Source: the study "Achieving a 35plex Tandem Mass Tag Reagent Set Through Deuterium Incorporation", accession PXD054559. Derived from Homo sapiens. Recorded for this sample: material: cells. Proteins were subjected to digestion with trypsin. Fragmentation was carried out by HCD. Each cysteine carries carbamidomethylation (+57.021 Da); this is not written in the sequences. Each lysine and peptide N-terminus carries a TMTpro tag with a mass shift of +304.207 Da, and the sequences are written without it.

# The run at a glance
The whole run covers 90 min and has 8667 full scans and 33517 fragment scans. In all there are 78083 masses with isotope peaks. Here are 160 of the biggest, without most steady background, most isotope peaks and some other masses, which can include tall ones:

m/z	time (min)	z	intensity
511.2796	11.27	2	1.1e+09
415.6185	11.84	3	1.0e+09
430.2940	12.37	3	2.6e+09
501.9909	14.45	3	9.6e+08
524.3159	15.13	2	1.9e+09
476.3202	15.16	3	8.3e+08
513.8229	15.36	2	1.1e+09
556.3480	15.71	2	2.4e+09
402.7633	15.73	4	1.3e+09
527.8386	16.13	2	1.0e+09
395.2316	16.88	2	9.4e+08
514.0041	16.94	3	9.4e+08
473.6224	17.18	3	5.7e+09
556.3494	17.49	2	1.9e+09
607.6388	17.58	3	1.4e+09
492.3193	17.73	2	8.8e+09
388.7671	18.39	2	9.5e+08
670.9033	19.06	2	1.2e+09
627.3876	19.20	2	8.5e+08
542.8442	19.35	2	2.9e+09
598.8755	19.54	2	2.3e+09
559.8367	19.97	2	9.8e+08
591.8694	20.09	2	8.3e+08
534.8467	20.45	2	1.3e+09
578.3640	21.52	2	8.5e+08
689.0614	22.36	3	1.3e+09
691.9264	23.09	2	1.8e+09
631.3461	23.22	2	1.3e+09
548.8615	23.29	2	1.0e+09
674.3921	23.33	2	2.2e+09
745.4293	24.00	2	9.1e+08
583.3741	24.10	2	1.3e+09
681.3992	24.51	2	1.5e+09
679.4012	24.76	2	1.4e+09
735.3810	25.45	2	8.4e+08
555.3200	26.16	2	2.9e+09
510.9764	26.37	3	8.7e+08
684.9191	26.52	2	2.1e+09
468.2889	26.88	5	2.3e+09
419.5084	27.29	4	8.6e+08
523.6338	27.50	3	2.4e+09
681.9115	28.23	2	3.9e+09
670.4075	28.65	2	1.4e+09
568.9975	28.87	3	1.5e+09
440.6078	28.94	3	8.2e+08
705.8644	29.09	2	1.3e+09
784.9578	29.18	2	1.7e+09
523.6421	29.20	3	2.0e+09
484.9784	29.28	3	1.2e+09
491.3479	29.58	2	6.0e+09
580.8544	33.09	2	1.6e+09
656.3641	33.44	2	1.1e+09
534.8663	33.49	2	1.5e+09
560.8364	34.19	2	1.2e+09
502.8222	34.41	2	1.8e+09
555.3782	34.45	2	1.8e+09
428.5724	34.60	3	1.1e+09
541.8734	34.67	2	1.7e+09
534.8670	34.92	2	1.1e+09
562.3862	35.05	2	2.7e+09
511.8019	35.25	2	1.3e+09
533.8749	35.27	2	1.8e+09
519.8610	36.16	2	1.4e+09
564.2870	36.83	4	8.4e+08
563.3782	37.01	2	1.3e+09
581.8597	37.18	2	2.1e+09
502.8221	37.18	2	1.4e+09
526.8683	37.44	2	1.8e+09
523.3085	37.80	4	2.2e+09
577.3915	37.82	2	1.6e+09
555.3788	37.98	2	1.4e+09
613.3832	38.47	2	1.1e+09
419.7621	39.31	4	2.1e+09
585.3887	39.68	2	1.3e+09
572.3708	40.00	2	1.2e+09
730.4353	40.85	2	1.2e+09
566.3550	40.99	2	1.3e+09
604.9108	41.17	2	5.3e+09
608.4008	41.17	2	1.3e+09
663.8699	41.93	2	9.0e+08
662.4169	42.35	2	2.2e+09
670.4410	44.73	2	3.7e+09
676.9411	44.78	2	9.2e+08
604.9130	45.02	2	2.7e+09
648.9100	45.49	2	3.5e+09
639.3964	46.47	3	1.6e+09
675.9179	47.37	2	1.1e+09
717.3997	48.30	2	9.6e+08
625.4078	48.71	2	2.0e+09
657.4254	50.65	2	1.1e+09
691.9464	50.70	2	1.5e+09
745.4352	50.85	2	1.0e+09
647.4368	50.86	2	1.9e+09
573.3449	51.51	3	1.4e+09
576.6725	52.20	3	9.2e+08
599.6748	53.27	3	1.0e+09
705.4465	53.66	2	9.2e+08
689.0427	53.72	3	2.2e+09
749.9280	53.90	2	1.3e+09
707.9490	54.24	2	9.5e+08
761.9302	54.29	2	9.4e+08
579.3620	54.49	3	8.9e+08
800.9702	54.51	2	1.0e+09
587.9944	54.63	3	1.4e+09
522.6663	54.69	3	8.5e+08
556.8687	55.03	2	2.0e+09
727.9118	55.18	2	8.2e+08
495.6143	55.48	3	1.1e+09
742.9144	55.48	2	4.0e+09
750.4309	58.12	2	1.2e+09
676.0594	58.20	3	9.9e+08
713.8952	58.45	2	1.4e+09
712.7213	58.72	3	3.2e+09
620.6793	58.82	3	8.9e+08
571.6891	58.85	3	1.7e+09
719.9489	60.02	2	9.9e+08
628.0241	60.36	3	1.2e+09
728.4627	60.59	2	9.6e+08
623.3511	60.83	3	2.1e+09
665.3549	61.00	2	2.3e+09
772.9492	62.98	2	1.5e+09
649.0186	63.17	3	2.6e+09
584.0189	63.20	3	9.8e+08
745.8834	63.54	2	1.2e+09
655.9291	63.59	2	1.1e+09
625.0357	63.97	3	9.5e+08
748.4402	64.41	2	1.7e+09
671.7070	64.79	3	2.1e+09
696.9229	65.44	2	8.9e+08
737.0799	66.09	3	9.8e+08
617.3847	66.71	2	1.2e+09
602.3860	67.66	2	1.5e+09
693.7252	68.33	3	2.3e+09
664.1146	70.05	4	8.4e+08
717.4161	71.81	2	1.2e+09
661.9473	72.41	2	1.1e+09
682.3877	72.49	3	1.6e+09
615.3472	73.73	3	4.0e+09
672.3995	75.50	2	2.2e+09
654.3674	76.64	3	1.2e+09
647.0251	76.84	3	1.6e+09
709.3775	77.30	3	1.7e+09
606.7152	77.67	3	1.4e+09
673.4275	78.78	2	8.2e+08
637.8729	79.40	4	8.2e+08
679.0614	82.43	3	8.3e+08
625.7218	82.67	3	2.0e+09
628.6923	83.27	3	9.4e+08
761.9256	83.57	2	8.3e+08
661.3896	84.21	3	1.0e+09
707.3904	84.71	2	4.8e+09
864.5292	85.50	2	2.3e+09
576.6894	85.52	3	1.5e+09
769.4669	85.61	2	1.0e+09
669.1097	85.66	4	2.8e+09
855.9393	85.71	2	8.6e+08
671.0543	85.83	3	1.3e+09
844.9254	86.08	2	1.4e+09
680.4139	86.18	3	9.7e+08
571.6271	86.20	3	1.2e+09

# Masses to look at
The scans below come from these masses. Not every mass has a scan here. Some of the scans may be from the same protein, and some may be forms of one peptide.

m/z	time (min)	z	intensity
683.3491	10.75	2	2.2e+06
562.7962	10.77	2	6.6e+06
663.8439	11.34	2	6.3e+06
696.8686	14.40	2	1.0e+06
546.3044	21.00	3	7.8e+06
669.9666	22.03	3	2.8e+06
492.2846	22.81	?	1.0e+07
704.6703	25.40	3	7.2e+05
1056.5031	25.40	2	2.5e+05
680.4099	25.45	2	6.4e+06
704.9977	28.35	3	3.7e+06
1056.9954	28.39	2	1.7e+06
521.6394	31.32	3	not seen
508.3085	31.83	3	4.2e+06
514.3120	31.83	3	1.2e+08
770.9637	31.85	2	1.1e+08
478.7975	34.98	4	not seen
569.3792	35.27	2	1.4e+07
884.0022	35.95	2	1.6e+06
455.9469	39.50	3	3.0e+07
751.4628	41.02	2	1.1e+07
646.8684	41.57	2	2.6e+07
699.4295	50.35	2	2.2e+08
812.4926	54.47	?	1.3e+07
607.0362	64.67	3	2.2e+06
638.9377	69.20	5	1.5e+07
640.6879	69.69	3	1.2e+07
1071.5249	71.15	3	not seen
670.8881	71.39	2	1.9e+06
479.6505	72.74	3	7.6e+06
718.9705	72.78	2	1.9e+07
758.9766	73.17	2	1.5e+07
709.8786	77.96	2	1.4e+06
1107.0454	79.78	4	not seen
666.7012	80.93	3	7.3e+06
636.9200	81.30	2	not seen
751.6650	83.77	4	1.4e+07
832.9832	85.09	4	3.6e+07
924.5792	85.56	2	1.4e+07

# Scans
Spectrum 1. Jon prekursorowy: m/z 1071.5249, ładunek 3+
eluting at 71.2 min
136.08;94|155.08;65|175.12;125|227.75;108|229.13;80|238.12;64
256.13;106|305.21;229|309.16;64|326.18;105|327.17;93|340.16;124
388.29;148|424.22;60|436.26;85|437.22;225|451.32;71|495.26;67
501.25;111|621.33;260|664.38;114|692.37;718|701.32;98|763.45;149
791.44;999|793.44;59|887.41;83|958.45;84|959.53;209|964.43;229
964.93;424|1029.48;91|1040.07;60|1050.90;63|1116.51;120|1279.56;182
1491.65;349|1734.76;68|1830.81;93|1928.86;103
Ranking:
1. MGQAVPAPTGAPPGGQPDYSAAWAEYYR, almost certain, 99%
Assigned peaks: 136.08: imm Y, 155.08: int. PG, 175.12: y1, 238.12: int. PTG-18, 256.13: int. PTG, 305.21: tag ion, 309.16: int. PPGG, 327.17: int. APTG, 340.16: int. PGGQ, 424.22: int. PAPTG, 436.26: b1, 437.22: int. PPGGQ, 495.26: int. PAPTGA, 501.25: y3, 621.33: b3, 664.38: a4, 692.37: b4, 701.32: y5, 763.45: a5, 791.44: b5, 887.41: y6, 958.45: y7, 959.53: b7, 964.43: y17^2, 964.93: y17^2 M+1, 1029.48: y8, 1116.51: y9, 1279.56: y10, 1491.65: y12, 1830.81: y16

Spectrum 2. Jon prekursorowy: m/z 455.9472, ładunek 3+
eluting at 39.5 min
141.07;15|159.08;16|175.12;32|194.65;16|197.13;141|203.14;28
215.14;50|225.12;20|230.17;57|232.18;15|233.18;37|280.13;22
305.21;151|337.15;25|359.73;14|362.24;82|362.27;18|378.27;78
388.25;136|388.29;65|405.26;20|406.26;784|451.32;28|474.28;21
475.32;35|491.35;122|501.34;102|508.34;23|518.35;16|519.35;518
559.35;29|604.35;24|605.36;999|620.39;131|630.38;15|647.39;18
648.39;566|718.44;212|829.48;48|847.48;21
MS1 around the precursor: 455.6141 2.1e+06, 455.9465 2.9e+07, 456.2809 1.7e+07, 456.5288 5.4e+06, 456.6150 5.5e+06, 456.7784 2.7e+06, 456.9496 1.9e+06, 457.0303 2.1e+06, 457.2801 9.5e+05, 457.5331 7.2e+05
Ranking:
1. TIELD[Dehydrated]GK, highly likely, 90%
Assigned peaks: 305.21: tag ion, 359.73: y4^2, 378.27: a1, 406.26: b1, 451.32: y1, 491.35: a2, 501.34: b2-18, 508.34: y2, 519.35: b2, 605.36: y3, 620.39: a3, 630.38: b3-18, 648.39: b3, 718.44: y4, 829.48: y5-18, 847.48: y5

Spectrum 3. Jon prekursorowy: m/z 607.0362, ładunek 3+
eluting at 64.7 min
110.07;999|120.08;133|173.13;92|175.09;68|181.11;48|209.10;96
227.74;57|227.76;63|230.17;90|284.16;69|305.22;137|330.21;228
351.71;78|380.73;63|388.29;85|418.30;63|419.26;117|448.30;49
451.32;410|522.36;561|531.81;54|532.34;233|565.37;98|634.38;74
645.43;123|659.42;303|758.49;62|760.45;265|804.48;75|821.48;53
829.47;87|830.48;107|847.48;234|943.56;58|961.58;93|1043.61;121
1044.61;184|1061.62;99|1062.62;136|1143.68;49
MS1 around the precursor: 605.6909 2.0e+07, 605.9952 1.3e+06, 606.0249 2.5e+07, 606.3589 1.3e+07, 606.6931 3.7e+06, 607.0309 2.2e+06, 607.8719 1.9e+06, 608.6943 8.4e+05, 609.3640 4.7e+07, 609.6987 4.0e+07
Ranking:
1. NLLDSLTVHAK, almost certain, 99%
Assigned peaks: 110.07: imm H, 181.11: int. HA-28, 209.10: int. HA, 305.22: tag ion, 330.21: y3^2, 419.26: b1, 451.32: y1, 522.36: y2, 532.34: b2, 645.43: b3, 659.42: y3, 758.49: y4, 760.45: b4, 829.47: b5-18, 847.48: b5, 1043.61: b7-18, 1061.62: b7

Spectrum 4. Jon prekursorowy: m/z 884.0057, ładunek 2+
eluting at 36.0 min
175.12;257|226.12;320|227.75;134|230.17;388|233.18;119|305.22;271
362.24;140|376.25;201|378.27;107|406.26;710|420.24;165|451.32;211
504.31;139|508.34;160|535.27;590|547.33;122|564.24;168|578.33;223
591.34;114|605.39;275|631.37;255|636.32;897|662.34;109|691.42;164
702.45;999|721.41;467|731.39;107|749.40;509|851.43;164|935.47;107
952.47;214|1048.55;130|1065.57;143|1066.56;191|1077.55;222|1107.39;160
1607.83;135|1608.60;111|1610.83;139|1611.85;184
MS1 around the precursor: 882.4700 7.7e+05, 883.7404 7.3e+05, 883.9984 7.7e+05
Ranking:
1. AQSMETLPPGK, almost certain, 99%
Assigned peaks: 305.22: tag ion, 376.25: b1, 451.32: y1, 504.31: b2, 508.34: y2, 591.34: b3, 605.39: y3, 702.45: y4, 851.43: b5, 952.47: b6, 1065.57: b7

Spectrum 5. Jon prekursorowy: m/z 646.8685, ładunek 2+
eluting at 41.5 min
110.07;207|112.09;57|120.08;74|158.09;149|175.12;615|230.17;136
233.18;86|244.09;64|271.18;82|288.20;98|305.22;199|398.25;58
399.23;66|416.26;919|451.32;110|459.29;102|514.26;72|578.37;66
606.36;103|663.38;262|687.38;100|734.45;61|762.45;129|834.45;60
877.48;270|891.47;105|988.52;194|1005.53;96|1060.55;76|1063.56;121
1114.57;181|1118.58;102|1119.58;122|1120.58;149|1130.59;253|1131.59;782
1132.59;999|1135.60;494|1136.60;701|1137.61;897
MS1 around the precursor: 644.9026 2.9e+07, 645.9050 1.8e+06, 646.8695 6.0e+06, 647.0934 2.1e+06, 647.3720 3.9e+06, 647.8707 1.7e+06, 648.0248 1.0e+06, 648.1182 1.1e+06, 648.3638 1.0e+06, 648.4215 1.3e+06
Ranking:
1. PGFGVDQLR, almost certain, 99%
Assigned peaks: 112.09: imm R-17, 120.08: imm F, 158.09: y1-17, 175.12: y1, 271.18: y2-17, 288.20: y2, 305.22: tag ion, 398.25: y3-18, 399.23: y3-17, 416.26: y3, 459.29: b2, 514.26: y4-17, 578.37: a3, 606.36: b3, 663.38: b4, 687.38: y6, 734.45: a5, 762.45: b5, 834.45: y7, 877.48: b6, 891.47: y8, 1005.53: b7

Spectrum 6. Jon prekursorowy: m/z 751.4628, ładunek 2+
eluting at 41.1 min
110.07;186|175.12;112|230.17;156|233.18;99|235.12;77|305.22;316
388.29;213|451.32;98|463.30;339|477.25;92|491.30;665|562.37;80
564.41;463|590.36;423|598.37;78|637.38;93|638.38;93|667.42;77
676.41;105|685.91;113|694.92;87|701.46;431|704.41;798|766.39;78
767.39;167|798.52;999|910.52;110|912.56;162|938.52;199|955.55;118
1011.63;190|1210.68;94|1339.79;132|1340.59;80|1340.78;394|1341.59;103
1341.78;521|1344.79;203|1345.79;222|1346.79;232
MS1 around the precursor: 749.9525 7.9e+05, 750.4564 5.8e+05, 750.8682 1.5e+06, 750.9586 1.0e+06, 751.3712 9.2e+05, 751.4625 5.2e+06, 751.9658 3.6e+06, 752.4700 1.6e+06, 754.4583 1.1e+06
Ranking:
1. WVNPHKL, almost certain, 99%
Assigned peaks: 110.07: imm H, 235.12: int. PH, 305.22: tag ion, 463.30: a1, 491.30: b1, 562.37: a2, 564.41: y2, 590.36: b2, 667.42: int. PHK, 676.41: a3, 685.91: b6^2, 701.46: y3, 704.41: b3, 798.52: y4, 910.52: a5, 912.56: y5, 938.52: b5, 1011.63: y6

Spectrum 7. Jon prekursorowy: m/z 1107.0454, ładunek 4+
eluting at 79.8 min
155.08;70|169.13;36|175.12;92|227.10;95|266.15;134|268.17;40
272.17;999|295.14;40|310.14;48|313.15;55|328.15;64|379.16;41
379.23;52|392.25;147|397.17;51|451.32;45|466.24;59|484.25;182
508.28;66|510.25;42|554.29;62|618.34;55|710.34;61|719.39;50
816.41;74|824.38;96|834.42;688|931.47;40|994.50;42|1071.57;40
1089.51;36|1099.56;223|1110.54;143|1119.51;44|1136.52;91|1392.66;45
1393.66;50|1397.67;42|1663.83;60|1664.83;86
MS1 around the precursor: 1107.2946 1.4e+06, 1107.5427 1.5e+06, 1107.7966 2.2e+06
Ranking:
1. SPETDPPAPPALESDNPSQPETSLPGISAQPVSDLDPDPR, highly likely, 90%
Assigned peaks: 155.08: int. PG, 175.12: y1, 227.10: int. PE, 266.15: int. PPA, 268.17: int. LPG, 272.17: y2, 295.14: int. PSQ-18, 310.14: int. DPP, 313.15: int. PSQ, 328.15: int. PET, 379.23: int. PPAL, 392.25: b1, 466.24: y4-18, 484.25: y4, 508.28: int. PPALE, 554.29: int. PGISAQ, 618.34: b3, 719.39: b4, 816.41: b5-18, 834.42: b5, 931.47: b6, 1071.57: a8, 1099.56: b8, 1110.54: y10, 1663.83: y16, 1664.83: y16 M+1

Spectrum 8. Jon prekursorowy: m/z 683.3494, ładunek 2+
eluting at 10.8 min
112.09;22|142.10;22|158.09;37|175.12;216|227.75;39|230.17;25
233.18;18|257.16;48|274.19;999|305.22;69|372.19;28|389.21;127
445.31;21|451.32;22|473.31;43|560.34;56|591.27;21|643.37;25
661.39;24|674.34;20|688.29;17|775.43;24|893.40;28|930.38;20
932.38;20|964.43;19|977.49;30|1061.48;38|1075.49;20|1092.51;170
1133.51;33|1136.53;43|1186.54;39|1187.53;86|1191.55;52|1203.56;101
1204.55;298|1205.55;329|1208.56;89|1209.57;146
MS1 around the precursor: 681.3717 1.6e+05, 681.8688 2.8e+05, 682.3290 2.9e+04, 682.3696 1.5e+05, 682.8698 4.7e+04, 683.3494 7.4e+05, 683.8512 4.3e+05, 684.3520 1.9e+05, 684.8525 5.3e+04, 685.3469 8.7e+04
Ranking:
1. PASTNSDDVR, almost certain, 99%
Assigned peaks: 112.09: imm R-17, 158.09: y1-17, 175.12: y1, 257.16: y2-17, 274.19: y2, 305.22: tag ion, 372.19: y3-17, 389.21: y3, 445.31: a2, 473.31: b2, 560.34: b3, 591.27: y5, 643.37: b4-18, 661.39: b4, 674.34: precursor-18^2, 688.29: y6-17, 775.43: b5, 893.40: y8, 964.43: y9, 977.49: b7, 1075.49: b8-17, 1092.51: b8

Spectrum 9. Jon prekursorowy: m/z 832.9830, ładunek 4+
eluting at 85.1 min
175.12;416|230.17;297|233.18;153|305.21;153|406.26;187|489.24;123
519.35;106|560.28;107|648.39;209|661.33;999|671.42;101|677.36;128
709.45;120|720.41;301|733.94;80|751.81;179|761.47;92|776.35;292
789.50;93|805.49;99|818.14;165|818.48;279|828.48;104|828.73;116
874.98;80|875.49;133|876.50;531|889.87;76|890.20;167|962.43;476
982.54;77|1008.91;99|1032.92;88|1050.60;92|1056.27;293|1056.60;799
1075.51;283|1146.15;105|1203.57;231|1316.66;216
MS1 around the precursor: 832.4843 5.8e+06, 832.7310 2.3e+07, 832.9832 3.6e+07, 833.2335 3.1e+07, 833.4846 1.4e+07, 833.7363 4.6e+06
Ranking:
1. TIELDGKTIKLQIWDTAGQER with an M+1 precursor, almost certain, 99%
Assigned peaks: 175.12: y1, 305.21: tag ion, 406.26: b1, 489.24: y4, 519.35: b2, 560.28: y5, 648.39: b3, 661.33: y6, 671.42: b10^3, 733.94: b8^2, 751.81: b12^3, 761.47: b4, 776.35: y7, 789.50: b13^3, 818.14: y16^3, 818.48: y16^3 M+1, 828.48: precursor-17^4, 828.73: precursor-17^4 M+1, 874.98: y12^2, 875.49: y12^2 M+1, 876.50: b5, 889.87: b15^3, 890.20: b15^3 M+1, 962.43: y8, 1075.51: y9, 1203.57: y10, 1316.66: y11

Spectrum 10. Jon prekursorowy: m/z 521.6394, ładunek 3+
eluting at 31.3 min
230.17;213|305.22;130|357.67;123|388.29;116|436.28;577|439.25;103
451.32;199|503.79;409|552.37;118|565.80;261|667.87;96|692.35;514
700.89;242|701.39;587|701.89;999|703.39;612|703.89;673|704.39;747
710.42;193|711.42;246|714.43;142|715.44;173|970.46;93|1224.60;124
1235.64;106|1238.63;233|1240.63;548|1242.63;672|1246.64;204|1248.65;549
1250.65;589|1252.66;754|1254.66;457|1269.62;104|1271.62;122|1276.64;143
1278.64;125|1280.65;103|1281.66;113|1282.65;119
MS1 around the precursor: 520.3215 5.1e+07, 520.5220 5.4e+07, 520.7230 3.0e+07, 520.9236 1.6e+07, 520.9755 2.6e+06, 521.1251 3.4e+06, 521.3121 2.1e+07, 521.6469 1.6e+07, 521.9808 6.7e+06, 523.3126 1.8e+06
Ranking: unidentified

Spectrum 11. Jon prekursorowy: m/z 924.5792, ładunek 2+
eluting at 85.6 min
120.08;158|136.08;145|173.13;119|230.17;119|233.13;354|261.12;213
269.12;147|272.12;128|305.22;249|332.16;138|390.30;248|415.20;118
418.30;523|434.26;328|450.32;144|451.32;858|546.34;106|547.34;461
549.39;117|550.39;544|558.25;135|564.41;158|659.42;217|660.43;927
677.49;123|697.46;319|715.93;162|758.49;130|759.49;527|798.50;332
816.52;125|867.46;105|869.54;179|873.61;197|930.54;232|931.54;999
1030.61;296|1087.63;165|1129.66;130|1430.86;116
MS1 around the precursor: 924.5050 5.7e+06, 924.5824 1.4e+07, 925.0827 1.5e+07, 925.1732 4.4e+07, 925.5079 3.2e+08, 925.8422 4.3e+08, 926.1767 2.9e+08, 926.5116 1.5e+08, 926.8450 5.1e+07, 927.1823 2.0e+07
Ranking:
1. LPPEFSPVIIK, almost certain, 99%
Assigned peaks: 120.08: imm F, 305.22: tag ion, 332.16: int. FSP, 390.30: a1, 418.30: b1, 451.32: y1, 558.25: int. PPEFS, 564.41: y2, 677.49: y3, 715.93: y10^2, 873.61: y5, 1430.86: y10

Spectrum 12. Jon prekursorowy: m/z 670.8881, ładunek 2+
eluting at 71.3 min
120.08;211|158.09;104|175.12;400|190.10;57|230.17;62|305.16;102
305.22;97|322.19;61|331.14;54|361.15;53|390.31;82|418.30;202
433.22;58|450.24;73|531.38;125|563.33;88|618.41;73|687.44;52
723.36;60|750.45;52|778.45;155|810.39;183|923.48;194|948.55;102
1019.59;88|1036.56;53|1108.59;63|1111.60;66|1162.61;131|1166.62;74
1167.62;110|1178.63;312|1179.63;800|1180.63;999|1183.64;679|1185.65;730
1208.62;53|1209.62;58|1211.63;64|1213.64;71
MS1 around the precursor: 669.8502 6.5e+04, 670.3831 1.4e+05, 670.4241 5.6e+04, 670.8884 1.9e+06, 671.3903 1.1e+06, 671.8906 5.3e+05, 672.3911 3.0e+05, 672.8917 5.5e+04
Ranking:
1. LISCLGAFR, almost certain, 99%
Assigned peaks: 120.08: imm F, 158.09: y1-17, 175.12: y1, 305.16: y2-17, 305.22: tag ion, 322.19: y2, 331.14: int. CLG, 361.15: int. ISC, 390.31: a1, 418.30: b1, 433.22: y4-17, 450.24: y4, 531.38: b2, 563.33: y5, 618.41: b3, 723.36: y6, 750.45: a4, 778.45: b4, 810.39: y7, 923.48: y8, 948.55: b6, 1019.59: b7

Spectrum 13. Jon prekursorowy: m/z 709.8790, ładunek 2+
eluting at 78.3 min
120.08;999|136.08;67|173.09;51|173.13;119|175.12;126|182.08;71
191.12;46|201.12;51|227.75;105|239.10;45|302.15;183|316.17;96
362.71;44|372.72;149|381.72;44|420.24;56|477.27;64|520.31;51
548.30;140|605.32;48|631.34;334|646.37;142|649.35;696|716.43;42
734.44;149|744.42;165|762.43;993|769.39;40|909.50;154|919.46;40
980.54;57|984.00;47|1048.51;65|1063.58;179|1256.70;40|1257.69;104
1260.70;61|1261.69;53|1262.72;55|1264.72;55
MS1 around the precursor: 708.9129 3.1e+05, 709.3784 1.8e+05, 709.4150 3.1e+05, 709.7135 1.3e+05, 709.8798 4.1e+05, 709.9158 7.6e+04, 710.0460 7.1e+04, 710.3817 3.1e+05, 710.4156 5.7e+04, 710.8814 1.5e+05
Ranking:
1. DGATLFATVGY, almost certain, 99%
Assigned peaks: 120.08: imm F, 136.08: imm Y, 173.09: int. AT, 173.13: int. TV-28, 182.08: y1, 201.12: int. TV, 239.10: y2, 420.24: b1, 477.27: b2, 520.31: a3, 548.30: b3, 631.34: b4-18, 649.35: b4, 734.44: a5, 744.42: b5-18, 762.43: b5, 909.50: b6, 980.54: b7, 1063.58: b8-18

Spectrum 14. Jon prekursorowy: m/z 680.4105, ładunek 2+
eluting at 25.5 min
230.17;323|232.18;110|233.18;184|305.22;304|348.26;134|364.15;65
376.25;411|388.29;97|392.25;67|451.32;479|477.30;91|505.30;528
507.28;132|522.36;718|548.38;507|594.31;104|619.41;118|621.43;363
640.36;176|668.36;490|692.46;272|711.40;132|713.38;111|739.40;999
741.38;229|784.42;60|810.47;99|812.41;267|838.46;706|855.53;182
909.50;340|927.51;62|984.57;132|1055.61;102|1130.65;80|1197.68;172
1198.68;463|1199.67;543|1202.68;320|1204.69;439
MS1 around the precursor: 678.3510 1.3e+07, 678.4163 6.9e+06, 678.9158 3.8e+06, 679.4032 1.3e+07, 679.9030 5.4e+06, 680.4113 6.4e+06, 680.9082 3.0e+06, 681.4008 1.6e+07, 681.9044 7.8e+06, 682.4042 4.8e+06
Ranking:
1. AEYAVAK, almost certain, 99%
Assigned peaks: 305.22: tag ion, 348.26: a1, 364.15: int. EYA, 376.25: b1, 451.32: y1, 477.30: a2, 505.30: b2, 522.36: y2, 621.43: y3, 640.36: a3, 668.36: b3, 692.46: y4, 711.40: a4, 739.40: b4, 810.47: a5, 838.46: b5, 855.53: y5, 909.50: b6, 984.57: y6

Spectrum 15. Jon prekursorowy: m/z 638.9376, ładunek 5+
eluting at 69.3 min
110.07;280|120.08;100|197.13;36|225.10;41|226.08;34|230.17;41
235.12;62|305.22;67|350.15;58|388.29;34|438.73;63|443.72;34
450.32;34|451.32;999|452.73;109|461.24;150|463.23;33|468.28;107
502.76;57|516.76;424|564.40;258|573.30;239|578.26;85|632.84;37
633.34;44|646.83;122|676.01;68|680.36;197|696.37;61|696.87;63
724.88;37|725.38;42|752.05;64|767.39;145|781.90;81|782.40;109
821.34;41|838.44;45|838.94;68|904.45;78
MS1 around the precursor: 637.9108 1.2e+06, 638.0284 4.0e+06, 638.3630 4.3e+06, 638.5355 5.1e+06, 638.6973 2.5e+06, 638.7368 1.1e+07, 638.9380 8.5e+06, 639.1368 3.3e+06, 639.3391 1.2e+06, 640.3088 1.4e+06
Ranking:
1. YPDSHQLFVGNLPHDIDENELK with an M+2 precursor, highly likely, 95%
Assigned peaks: 110.07: imm H, 120.08: imm F, 225.10: int. SH, 235.12: int. PH, 305.22: tag ion, 350.15: int. PHD, 443.72: b5-18^2, 451.32: y1, 452.73: b5^2, 463.23: int. LPHD, 468.28: b1, 516.76: b6^2, 564.40: y2, 573.30: b7^2, 578.26: int. PHDID, 646.83: b8^2, 680.36: b3, 696.37: b9^2, 696.87: b9^2 M+1, 724.88: b10^2, 725.38: b10^2 M+1, 767.39: b4, 781.90: b11^2, 782.40: b11^2 M+1, 838.44: b12^2, 838.94: b12^2 M+1, 904.45: b5

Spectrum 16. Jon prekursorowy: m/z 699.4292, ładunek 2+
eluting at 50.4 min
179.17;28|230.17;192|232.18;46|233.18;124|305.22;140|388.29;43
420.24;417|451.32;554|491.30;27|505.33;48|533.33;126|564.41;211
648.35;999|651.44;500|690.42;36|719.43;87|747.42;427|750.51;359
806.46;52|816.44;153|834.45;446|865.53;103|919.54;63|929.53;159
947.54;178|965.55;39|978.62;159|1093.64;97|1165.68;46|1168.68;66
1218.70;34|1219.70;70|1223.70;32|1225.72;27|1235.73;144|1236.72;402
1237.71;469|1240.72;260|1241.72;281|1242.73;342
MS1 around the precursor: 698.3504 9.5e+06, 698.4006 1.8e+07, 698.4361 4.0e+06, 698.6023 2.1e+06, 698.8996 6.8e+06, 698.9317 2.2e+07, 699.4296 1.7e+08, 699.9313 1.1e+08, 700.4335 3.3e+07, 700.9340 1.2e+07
Ranking:
1. DLDVSIK, almost certain, 99%
Assigned peaks: 305.22: tag ion, 420.24: b1, 451.32: y1, 505.33: a2, 533.33: b2, 564.41: y2, 648.35: b3, 651.44: y3, 690.42: precursor-18^2, 719.43: a4, 747.42: b4, 750.51: y4, 806.46: a5, 816.44: b5-18, 834.45: b5, 865.53: y5, 919.54: a6, 929.53: b6-18, 947.54: b6, 978.62: y6

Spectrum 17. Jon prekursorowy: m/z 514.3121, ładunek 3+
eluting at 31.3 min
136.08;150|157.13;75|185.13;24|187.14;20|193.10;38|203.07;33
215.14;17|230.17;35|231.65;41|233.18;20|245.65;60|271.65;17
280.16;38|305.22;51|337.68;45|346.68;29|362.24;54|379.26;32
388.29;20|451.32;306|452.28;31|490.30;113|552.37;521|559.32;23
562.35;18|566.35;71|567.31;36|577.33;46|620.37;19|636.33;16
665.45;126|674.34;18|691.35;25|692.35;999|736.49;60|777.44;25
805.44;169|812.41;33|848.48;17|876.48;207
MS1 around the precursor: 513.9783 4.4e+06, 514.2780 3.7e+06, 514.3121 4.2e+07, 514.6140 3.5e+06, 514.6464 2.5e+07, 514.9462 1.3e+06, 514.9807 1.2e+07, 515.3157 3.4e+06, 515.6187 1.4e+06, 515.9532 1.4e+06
Ranking:
1. GQSDIAITK, almost certain, 99%
Assigned peaks: 157.13: int. IA-28, 185.13: int. IA, 187.14: int. IT-28, 203.07: int. SD, 215.14: int. IT, 305.22: tag ion, 362.24: b1, 451.32: y1, 490.30: b2, 552.37: y2, 559.32: b3-18, 577.33: b3, 665.45: y3, 674.34: b4-18, 692.35: b4, 736.49: y4, 777.44: a5, 805.44: b5, 848.48: a6, 876.48: b6

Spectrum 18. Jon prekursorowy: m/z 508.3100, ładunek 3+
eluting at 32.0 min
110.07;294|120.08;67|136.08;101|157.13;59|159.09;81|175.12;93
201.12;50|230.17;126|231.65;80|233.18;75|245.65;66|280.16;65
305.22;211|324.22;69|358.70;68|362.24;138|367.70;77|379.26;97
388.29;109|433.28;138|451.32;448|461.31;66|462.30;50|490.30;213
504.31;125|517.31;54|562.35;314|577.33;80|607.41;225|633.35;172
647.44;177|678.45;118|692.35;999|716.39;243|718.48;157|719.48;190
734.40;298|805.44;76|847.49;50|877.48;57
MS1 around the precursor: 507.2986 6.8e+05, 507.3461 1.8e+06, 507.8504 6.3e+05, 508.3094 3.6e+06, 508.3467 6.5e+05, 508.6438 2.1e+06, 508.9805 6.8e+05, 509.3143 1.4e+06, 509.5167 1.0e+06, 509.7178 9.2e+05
Compared with scan 17, the neutral mass is about 18.01 Da lighter. Shared peaks include that scan's b1, b2, b3, b4, b5 and y1. Shifted by that mass: scan 17's y3 to 647.44, y4 to 718.48.
Ranking:
1. GQSDIAIT[Dehydrated]K, highly likely, 90%
Assigned peaks: 305.22: tag ion, 324.22: y3^2, 362.24: b1, 451.32: y1, 462.30: a2, 490.30: b2, 517.31: y7^2, 577.33: b3, 647.44: y3, 692.35: b4, 718.48: y4, 805.44: b5

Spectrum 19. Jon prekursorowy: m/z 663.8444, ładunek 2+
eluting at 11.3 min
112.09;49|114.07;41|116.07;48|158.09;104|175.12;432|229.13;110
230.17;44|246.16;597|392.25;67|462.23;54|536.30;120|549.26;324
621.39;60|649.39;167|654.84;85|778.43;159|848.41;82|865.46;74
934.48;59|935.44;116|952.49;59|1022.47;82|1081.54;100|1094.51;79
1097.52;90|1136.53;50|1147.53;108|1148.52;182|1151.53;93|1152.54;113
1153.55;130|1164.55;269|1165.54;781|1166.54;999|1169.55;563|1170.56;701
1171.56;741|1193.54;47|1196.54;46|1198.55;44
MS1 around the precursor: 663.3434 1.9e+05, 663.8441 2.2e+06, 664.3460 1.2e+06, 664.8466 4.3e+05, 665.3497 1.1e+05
Ranking:
1. SSGLESSEAR, almost certain, 99%
Assigned peaks: 112.09: imm R-17, 158.09: y1-17, 175.12: y1, 229.13: y2-17, 246.16: y2, 392.25: b1, 462.23: y4, 536.30: b3, 549.26: y5, 621.39: a4, 649.39: b4, 654.84: precursor-18^2, 778.43: b5, 848.41: y8, 865.46: b6, 934.48: b7-18, 935.44: y9, 952.49: b7, 1081.54: b8

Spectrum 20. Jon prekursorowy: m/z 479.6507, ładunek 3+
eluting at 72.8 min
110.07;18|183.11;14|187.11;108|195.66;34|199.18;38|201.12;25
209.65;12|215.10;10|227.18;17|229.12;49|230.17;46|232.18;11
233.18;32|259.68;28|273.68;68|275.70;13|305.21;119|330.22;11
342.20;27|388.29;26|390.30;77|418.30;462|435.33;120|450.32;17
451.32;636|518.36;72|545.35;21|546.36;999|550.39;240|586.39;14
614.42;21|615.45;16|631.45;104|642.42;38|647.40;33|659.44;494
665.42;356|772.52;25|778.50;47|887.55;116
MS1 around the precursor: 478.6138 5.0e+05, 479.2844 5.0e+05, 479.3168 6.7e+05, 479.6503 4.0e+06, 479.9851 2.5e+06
Ranking:
1. LQLLDVK, almost certain, 99%
Assigned peaks: 187.11: int. DV-28, 199.18: int. LL-28, 201.12: int. LD-28, 215.10: int. DV, 227.18: int. LL, 229.12: int. LD, 275.70: y2^2, 305.21: tag ion, 342.20: int. LLD, 390.30: a1, 418.30: b1, 451.32: y1, 518.36: a2, 546.36: b2, 550.39: y2, 631.45: a3, 642.42: b3-17, 647.40: y3-18, 659.44: b3, 665.42: y3, 772.52: b4, 778.50: y4, 887.55: b5

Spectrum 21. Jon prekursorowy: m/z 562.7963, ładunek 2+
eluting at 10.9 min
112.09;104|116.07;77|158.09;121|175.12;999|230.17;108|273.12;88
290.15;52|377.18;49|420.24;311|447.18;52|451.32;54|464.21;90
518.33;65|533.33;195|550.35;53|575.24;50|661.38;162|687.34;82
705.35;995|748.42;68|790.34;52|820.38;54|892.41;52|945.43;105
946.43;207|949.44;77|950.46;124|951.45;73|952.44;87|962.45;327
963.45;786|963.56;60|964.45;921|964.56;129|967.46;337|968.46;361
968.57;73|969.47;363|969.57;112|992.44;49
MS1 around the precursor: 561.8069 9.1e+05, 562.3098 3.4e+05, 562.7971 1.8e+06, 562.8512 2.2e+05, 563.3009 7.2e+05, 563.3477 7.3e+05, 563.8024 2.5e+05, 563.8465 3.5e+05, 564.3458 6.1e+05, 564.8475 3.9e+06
Ranking:
1. DLQSSDR, almost certain, 99%
Assigned peaks: 112.09: imm R-17, 158.09: y1-17, 175.12: y1, 273.12: y2-17, 290.15: y2, 377.18: y3, 420.24: b1, 447.18: y4-17, 464.21: y4, 533.33: b2, 575.24: y5-17, 661.38: b3, 687.34: y6-18, 705.35: y6, 748.42: b4

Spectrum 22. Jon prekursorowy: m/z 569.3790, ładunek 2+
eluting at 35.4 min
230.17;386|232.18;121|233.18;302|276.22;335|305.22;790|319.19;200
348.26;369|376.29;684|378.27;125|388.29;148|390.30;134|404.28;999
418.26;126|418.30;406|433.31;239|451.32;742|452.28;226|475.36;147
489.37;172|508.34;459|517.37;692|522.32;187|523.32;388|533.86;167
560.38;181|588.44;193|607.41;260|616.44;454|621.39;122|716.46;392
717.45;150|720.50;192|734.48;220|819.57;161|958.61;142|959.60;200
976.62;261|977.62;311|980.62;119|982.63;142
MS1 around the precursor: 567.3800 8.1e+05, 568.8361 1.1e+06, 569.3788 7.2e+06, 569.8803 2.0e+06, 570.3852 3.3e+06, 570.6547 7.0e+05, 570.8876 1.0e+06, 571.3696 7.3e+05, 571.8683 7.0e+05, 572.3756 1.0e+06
Ranking:
1. VLVLHPR, highly likely, 85%
2. something else, less likely, 15%
Assigned peaks: 305.22: tag ion, 376.29: a1, 404.28: b1, 489.37: a2, 517.37: b2, 522.32: y4, 560.38: precursor-18^2, 588.44: a3, 616.44: b3, 621.39: y5, 717.45: y6-17, 734.48: y6

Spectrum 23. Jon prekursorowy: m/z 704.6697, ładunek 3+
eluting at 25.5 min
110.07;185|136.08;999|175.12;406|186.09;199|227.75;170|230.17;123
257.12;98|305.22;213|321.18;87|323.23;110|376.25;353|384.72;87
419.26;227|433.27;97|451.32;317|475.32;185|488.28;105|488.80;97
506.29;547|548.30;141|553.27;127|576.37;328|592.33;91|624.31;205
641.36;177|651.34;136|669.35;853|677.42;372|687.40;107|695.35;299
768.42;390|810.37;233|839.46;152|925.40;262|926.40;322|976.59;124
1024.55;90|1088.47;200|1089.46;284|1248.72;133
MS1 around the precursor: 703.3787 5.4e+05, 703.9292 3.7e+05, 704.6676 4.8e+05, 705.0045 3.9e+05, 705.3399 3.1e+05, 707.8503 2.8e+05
Ranking:
1. NSYVAGQYDDAASYQR, almost certain, 99%
Assigned peaks: 136.08: imm Y, 175.12: y1, 186.09: int. GQ, 257.12: int. AGQ, 305.22: tag ion, 419.26: b1, 488.28: b2-18, 506.29: b2, 553.27: y4, 624.31: y5, 641.36: a3, 651.34: b3-18, 669.35: b3, 695.35: y6, 768.42: b4, 810.37: y7, 839.46: b5, 925.40: y8, 1024.55: b7, 1088.47: y9

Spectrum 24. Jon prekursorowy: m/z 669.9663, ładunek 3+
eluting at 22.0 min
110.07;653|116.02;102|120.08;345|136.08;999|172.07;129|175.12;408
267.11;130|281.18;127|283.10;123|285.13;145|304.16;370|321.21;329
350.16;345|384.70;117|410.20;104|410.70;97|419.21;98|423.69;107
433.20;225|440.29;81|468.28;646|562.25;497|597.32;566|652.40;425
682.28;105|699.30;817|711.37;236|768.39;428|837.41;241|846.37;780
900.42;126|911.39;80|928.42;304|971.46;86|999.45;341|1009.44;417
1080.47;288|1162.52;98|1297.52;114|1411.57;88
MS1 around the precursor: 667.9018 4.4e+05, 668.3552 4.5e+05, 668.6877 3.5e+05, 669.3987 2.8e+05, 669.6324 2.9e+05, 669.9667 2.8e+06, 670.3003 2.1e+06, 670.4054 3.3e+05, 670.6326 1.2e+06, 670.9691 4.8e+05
Ranking:
1. YENGCAYFHEEER, almost certain, 99%
Assigned peaks: 110.07: imm H, 120.08: imm F, 136.08: imm Y, 172.07: int. NG, 175.12: y1, 267.11: int. HE, 285.13: int. FH, 304.16: y2, 350.16: y5^2, 423.69: y6^2, 433.20: y3, 440.29: a1, 468.28: b1, 562.25: y4, 597.32: b2, 682.28: y5-17, 699.30: y5, 711.37: b3, 768.39: b4, 846.37: y6, 900.42: a5, 911.39: b5-17, 928.42: b5, 971.46: a6, 999.45: b6, 1009.44: y7, 1080.47: y8, 1162.52: b7, 1297.52: y10, 1411.57: y11

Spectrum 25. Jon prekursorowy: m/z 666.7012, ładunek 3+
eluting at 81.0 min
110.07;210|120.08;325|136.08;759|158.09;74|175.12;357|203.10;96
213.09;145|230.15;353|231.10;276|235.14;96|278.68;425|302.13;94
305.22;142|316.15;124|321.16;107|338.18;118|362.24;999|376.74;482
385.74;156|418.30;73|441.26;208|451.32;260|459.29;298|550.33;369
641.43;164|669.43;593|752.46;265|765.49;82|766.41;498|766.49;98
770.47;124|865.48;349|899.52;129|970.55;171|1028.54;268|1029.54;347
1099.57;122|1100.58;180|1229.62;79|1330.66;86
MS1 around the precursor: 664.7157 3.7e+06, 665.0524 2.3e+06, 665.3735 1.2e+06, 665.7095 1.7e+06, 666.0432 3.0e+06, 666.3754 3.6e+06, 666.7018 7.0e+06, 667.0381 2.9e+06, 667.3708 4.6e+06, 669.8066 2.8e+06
Ranking:
1. GPPITEAYVTDVLYR, almost certain, 99%
Assigned peaks: 136.08: imm Y, 158.09: y1-17, 175.12: y1, 203.10: int. TE-28, 213.09: int. TE-18, 231.10: int. TE, 302.13: int. TEA, 305.22: tag ion, 316.15: int. VTD, 321.16: y2-17, 338.18: y2, 362.24: b1, 459.29: b2, 550.33: y4, 641.43: a4, 669.43: b4, 752.46: b5-18, 766.41: y6, 770.47: b5, 865.48: y7, 899.52: b6, 970.55: b7, 1028.54: y8, 1099.57: y9

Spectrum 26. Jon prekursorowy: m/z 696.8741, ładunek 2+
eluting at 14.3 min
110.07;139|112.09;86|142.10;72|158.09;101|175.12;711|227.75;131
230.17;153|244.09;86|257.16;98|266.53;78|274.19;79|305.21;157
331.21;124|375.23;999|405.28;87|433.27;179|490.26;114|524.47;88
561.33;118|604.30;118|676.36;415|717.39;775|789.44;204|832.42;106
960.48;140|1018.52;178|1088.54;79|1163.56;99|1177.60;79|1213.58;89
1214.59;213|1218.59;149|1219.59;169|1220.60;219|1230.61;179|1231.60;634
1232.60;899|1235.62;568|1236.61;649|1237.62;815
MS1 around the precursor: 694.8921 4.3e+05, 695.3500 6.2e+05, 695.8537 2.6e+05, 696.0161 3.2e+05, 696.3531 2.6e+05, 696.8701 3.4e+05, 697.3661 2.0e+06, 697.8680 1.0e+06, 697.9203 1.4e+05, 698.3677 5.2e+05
Ranking:
1. QQDINDTVR, almost certain, 99%
Assigned peaks: 112.09: imm R-17, 158.09: y1-17, 175.12: y1, 244.09: int. QD, 257.16: y2-17, 274.19: y2, 305.21: tag ion, 375.23: y3, 405.28: a1, 433.27: b1, 490.26: y4, 561.33: b2, 604.30: y5, 676.36: b3, 717.39: y6, 789.44: b4, 832.42: y7, 960.48: y8, 1018.52: b6

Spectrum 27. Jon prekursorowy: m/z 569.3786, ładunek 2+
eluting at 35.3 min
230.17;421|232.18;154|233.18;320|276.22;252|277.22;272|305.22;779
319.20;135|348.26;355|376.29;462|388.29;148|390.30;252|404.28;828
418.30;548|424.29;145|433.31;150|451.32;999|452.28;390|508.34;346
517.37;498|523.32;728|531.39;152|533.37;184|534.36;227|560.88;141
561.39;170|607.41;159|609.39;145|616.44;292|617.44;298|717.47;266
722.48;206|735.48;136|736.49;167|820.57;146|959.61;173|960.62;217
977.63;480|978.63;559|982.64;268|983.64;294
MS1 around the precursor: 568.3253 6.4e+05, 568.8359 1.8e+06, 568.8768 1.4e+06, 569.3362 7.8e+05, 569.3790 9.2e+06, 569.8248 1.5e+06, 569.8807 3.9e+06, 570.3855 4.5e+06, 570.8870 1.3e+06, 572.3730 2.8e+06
The same precursor as scan 22 and at about the same time. The peaks in common include scan 22's b1, b2 and b3.
Ranking:
1. VLVLHPR, more likely than not, 80%
2. something else, less likely, 20%
Assigned peaks: 305.22: tag ion, 376.29: a1, 404.28: b1, 517.37: b2, 616.44: b3

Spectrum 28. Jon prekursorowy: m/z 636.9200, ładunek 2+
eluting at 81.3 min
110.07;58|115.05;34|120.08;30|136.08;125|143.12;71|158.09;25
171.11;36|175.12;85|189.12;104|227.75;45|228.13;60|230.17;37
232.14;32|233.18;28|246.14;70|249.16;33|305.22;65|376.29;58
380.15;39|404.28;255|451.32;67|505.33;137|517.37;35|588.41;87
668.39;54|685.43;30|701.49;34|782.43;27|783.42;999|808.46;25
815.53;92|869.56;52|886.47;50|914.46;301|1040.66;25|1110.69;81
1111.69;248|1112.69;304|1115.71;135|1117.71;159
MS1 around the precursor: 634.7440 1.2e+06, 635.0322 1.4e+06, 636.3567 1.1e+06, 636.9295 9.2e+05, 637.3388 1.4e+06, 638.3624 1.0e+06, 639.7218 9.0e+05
Ranking:
1. VLAINILGR, almost certain, 99%
Assigned peaks: 158.09: y1-17, 175.12: y1, 232.14: y2, 305.22: tag ion, 376.29: a1, 404.28: b1, 517.37: b2, 588.41: b3, 685.43: y6, 701.49: b4, 815.53: b5, 869.56: y8

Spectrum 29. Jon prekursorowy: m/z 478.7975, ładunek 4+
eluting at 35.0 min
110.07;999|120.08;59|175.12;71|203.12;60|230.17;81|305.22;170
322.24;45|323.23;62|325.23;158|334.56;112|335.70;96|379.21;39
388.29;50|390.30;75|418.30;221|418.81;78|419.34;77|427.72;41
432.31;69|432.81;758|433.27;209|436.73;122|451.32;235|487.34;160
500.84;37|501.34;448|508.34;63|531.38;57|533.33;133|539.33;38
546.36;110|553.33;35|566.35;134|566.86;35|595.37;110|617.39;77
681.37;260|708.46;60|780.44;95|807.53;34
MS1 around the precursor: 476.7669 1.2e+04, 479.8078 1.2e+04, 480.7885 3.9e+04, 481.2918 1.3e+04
Ranking:
1. QLAITHHVLSGK, almost certain, 99%
Assigned peaks: 110.07: imm H, 305.22: tag ion, 433.27: b1, 451.32: y1, 508.34: y2, 546.36: b2, 553.33: b7^2, 595.37: y3, 617.39: b3, 708.46: y4, 807.53: y5

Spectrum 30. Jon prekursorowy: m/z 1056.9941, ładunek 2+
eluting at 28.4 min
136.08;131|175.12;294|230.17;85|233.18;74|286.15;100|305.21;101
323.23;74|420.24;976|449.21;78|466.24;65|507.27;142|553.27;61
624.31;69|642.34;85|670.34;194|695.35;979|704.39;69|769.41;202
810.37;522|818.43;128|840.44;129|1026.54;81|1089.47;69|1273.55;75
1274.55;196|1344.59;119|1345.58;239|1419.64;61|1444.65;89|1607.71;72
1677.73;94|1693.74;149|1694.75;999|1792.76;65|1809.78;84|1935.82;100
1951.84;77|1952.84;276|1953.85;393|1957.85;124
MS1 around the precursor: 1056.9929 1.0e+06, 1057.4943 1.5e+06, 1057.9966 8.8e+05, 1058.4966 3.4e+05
Compared with scan 23, the neutral mass is about 0.99 Da heavier. Shared peaks include that scan's y1, y4, y5, y6 and y7. Moved by the same mass: scan 23's b1 to 420.24, b2 to 507.27, b3 to 670.34, b4 to 769.41, b5 to 840.44.
Ranking:
1. N[Deamidated]SYVAGQYDDAASYQR, almost certain, 99%
Assigned peaks: 136.08: imm Y, 175.12: y1, 286.15: y2-17, 305.21: tag ion, 420.24: b1, 449.21: y3-17, 466.24: y3, 507.27: b2, 553.27: y4, 624.31: y5, 642.34: a3, 670.34: b3, 695.35: y6, 769.41: b4, 810.37: y7, 840.44: b5, 1273.55: y11, 1344.59: y12, 1693.74: y15

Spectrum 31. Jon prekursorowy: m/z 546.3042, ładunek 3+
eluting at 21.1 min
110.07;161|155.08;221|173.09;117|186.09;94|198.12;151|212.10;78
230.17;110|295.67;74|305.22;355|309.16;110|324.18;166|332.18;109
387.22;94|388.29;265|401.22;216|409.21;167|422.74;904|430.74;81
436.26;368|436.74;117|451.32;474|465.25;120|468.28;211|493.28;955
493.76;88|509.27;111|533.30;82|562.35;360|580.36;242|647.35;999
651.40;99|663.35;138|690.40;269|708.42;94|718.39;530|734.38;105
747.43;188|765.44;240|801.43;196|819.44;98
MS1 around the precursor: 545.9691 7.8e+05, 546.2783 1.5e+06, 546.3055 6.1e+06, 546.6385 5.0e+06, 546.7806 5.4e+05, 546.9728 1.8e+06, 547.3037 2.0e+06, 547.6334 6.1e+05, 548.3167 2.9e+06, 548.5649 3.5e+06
Ranking:
1. MGPGAT[Dehydrated]AGGAEK, highly likely, 90%
Assigned peaks: 155.08: int. GP, 186.09: int. AGG, 212.10: int. GPG, 305.22: tag ion, 309.16: int. PGAT[Dehydrated], 436.26: b1, 451.32: y1, 493.28: b2, 562.35: y2-18, 580.36: y2, 647.35: b4, 651.40: y3, 690.40: a5, 708.42: y4, 718.39: b5, 747.43: y5-18, 765.44: y5, 801.43: b6

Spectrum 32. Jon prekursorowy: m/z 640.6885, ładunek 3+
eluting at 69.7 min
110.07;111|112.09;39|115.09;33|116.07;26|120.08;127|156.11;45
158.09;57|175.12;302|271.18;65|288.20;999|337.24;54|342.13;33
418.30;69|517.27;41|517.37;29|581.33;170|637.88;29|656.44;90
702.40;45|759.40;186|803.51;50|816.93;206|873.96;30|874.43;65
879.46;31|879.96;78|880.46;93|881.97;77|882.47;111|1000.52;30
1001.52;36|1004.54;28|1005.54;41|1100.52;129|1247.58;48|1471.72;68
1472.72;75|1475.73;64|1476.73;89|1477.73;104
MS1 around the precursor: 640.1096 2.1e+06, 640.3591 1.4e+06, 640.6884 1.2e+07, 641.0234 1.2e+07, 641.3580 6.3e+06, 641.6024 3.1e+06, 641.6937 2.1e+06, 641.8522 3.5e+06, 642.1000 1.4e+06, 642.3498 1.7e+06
Ranking:
1. LVRFPEDLENDIR, almost certain, 99%
Assigned peaks: 112.09: imm R-17, 120.08: imm F, 158.09: y1-17, 175.12: y1, 271.18: y2-17, 288.20: y2, 337.24: b3^2, 342.13: int. PED, 418.30: b1, 517.27: y4, 517.37: b2, 581.33: b7^2, 637.88: b8^2, 656.44: b3-17, 702.40: b9^2, 759.40: y6, 803.51: b4-17, 816.93: b11^2, 874.43: y7, 1100.52: y9, 1247.58: y10

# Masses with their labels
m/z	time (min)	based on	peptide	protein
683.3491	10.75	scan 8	PASTNSDDVR	G6PD
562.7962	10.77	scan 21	DLQSSDR	G6PD
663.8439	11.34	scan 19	SSGLESSEAR	ARFGAP2
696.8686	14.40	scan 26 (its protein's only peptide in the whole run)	QQDINDTVR	MTERF4 (rests on one peptide)
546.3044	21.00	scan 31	MGPGAT[Dehydrated]AGGAEK	RAB1A
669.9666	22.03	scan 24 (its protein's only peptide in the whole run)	YENGCAYFHEEER	PDXDC1 (or a close relative) (rests on one peptide)
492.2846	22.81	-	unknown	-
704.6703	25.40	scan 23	NSYVAGQYDDAASYQR	G6PD
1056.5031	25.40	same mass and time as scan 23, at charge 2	NSYVAGQYDDAASYQR	G6PD
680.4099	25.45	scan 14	AEYAVAK	SMG1
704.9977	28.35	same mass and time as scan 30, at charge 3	N[Deamidated]SYVAGQYDDAASYQR	G6PD
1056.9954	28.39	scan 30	N[Deamidated]SYVAGQYDDAASYQR	G6PD
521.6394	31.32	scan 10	unknown	-
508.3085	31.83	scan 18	GQSDIAIT[Dehydrated]K	MCM4
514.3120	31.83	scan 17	GQSDIAITK	MCM4
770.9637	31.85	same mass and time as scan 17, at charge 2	GQSDIAITK	MCM4
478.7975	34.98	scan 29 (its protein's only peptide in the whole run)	QLAITHHVLSGK	C11orf68 (rests on one peptide)
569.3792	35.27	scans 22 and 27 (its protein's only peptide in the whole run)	VLVLHPR	L3MBTL4 (rests on one peptide)
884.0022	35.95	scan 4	AQSMETLPPGK	GALNT2
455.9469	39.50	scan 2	TIELD[Dehydrated]GK	RAB1A (or a close relative)
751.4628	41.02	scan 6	WVNPHKL	G6PD
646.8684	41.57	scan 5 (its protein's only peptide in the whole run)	PGFGVDQLR	ANAPC10 (rests on one peptide)
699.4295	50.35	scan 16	DLDVSIK	AP1G1
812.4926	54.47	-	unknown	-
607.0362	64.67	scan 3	NLLDSLTVHAK	MED23
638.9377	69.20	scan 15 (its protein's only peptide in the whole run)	YPDSHQLFVGNLPHDIDENELK with an M+2 precursor	G3BP2 (rests on one peptide)
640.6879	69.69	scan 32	LVRFPEDLENDIR	HAT1
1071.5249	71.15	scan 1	MGQAVPAPTGAPPGGQPDYSAAWAEYYR	FUBP1
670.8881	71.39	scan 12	LISCLGAFR	MED23
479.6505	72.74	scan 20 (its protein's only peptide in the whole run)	LQLLDVK	VAC14 (rests on one peptide)
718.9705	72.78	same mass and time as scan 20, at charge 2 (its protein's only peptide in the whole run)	LQLLDVK	VAC14 (rests on one peptide)
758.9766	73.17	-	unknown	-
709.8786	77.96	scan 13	DGATLFATVGY	HAT1
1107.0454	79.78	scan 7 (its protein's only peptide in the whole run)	SPETDPPAPPALESDNPSQPETSLPGISAQPVSDLDPDPR	CC2D1B (rests on one peptide)
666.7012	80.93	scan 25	GPPITEAYVTDVLYR	SMG1
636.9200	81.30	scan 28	VLAINILGR	AP1G1
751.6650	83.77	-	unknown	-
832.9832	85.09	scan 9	TIELDGKTIKLQIWDTAGQER with an M+1 precursor	RAB1A (or a close relative)
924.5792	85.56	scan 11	LPPEFSPVIIK	FAM120A

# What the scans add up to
- Scans 2, 9 and 31: 3 peptides of Ras-related protein Rab-1A (RAB1A, P62820). These scans cover residues 52-72 and 176-187 of its 205 residues. 2 of the peptides could also come from a close relative.
- Scans 3 and 12: 2 peptides of Mediator of RNA polymerase II transcription subunit 23 (MED23, Q9ULK4). These scans cover residues 37-45 and 526-536 of its 1368 residues.
- Scans 6, 8, 21, 23 and 30: 4 peptides of Glucose-6-phosphate 1-dehydrogenase (G6PD, P11413). These scans cover residues 105-120, 176-182, 276-285 and 509-515 of its 515 residues.
- Scans 13 and 32: 2 peptides of Histone acetyltransferase type B catalytic subunit (HAT1, O14929). These scans cover residues 37-49 and 211-221 of its 419 residues.
- Scans 14 and 25: 2 peptides of Serine/threonine-protein kinase SMG1 (SMG1, Q96Q15). These scans cover residues 421-435 and 1517-1523 of its 3661 residues.
- Scans 16 and 28: 2 peptides of AP-1 complex subunit gamma-1 (AP1G1, O43747). These scans cover residues 307-315 and 356-362 of its 822 residues.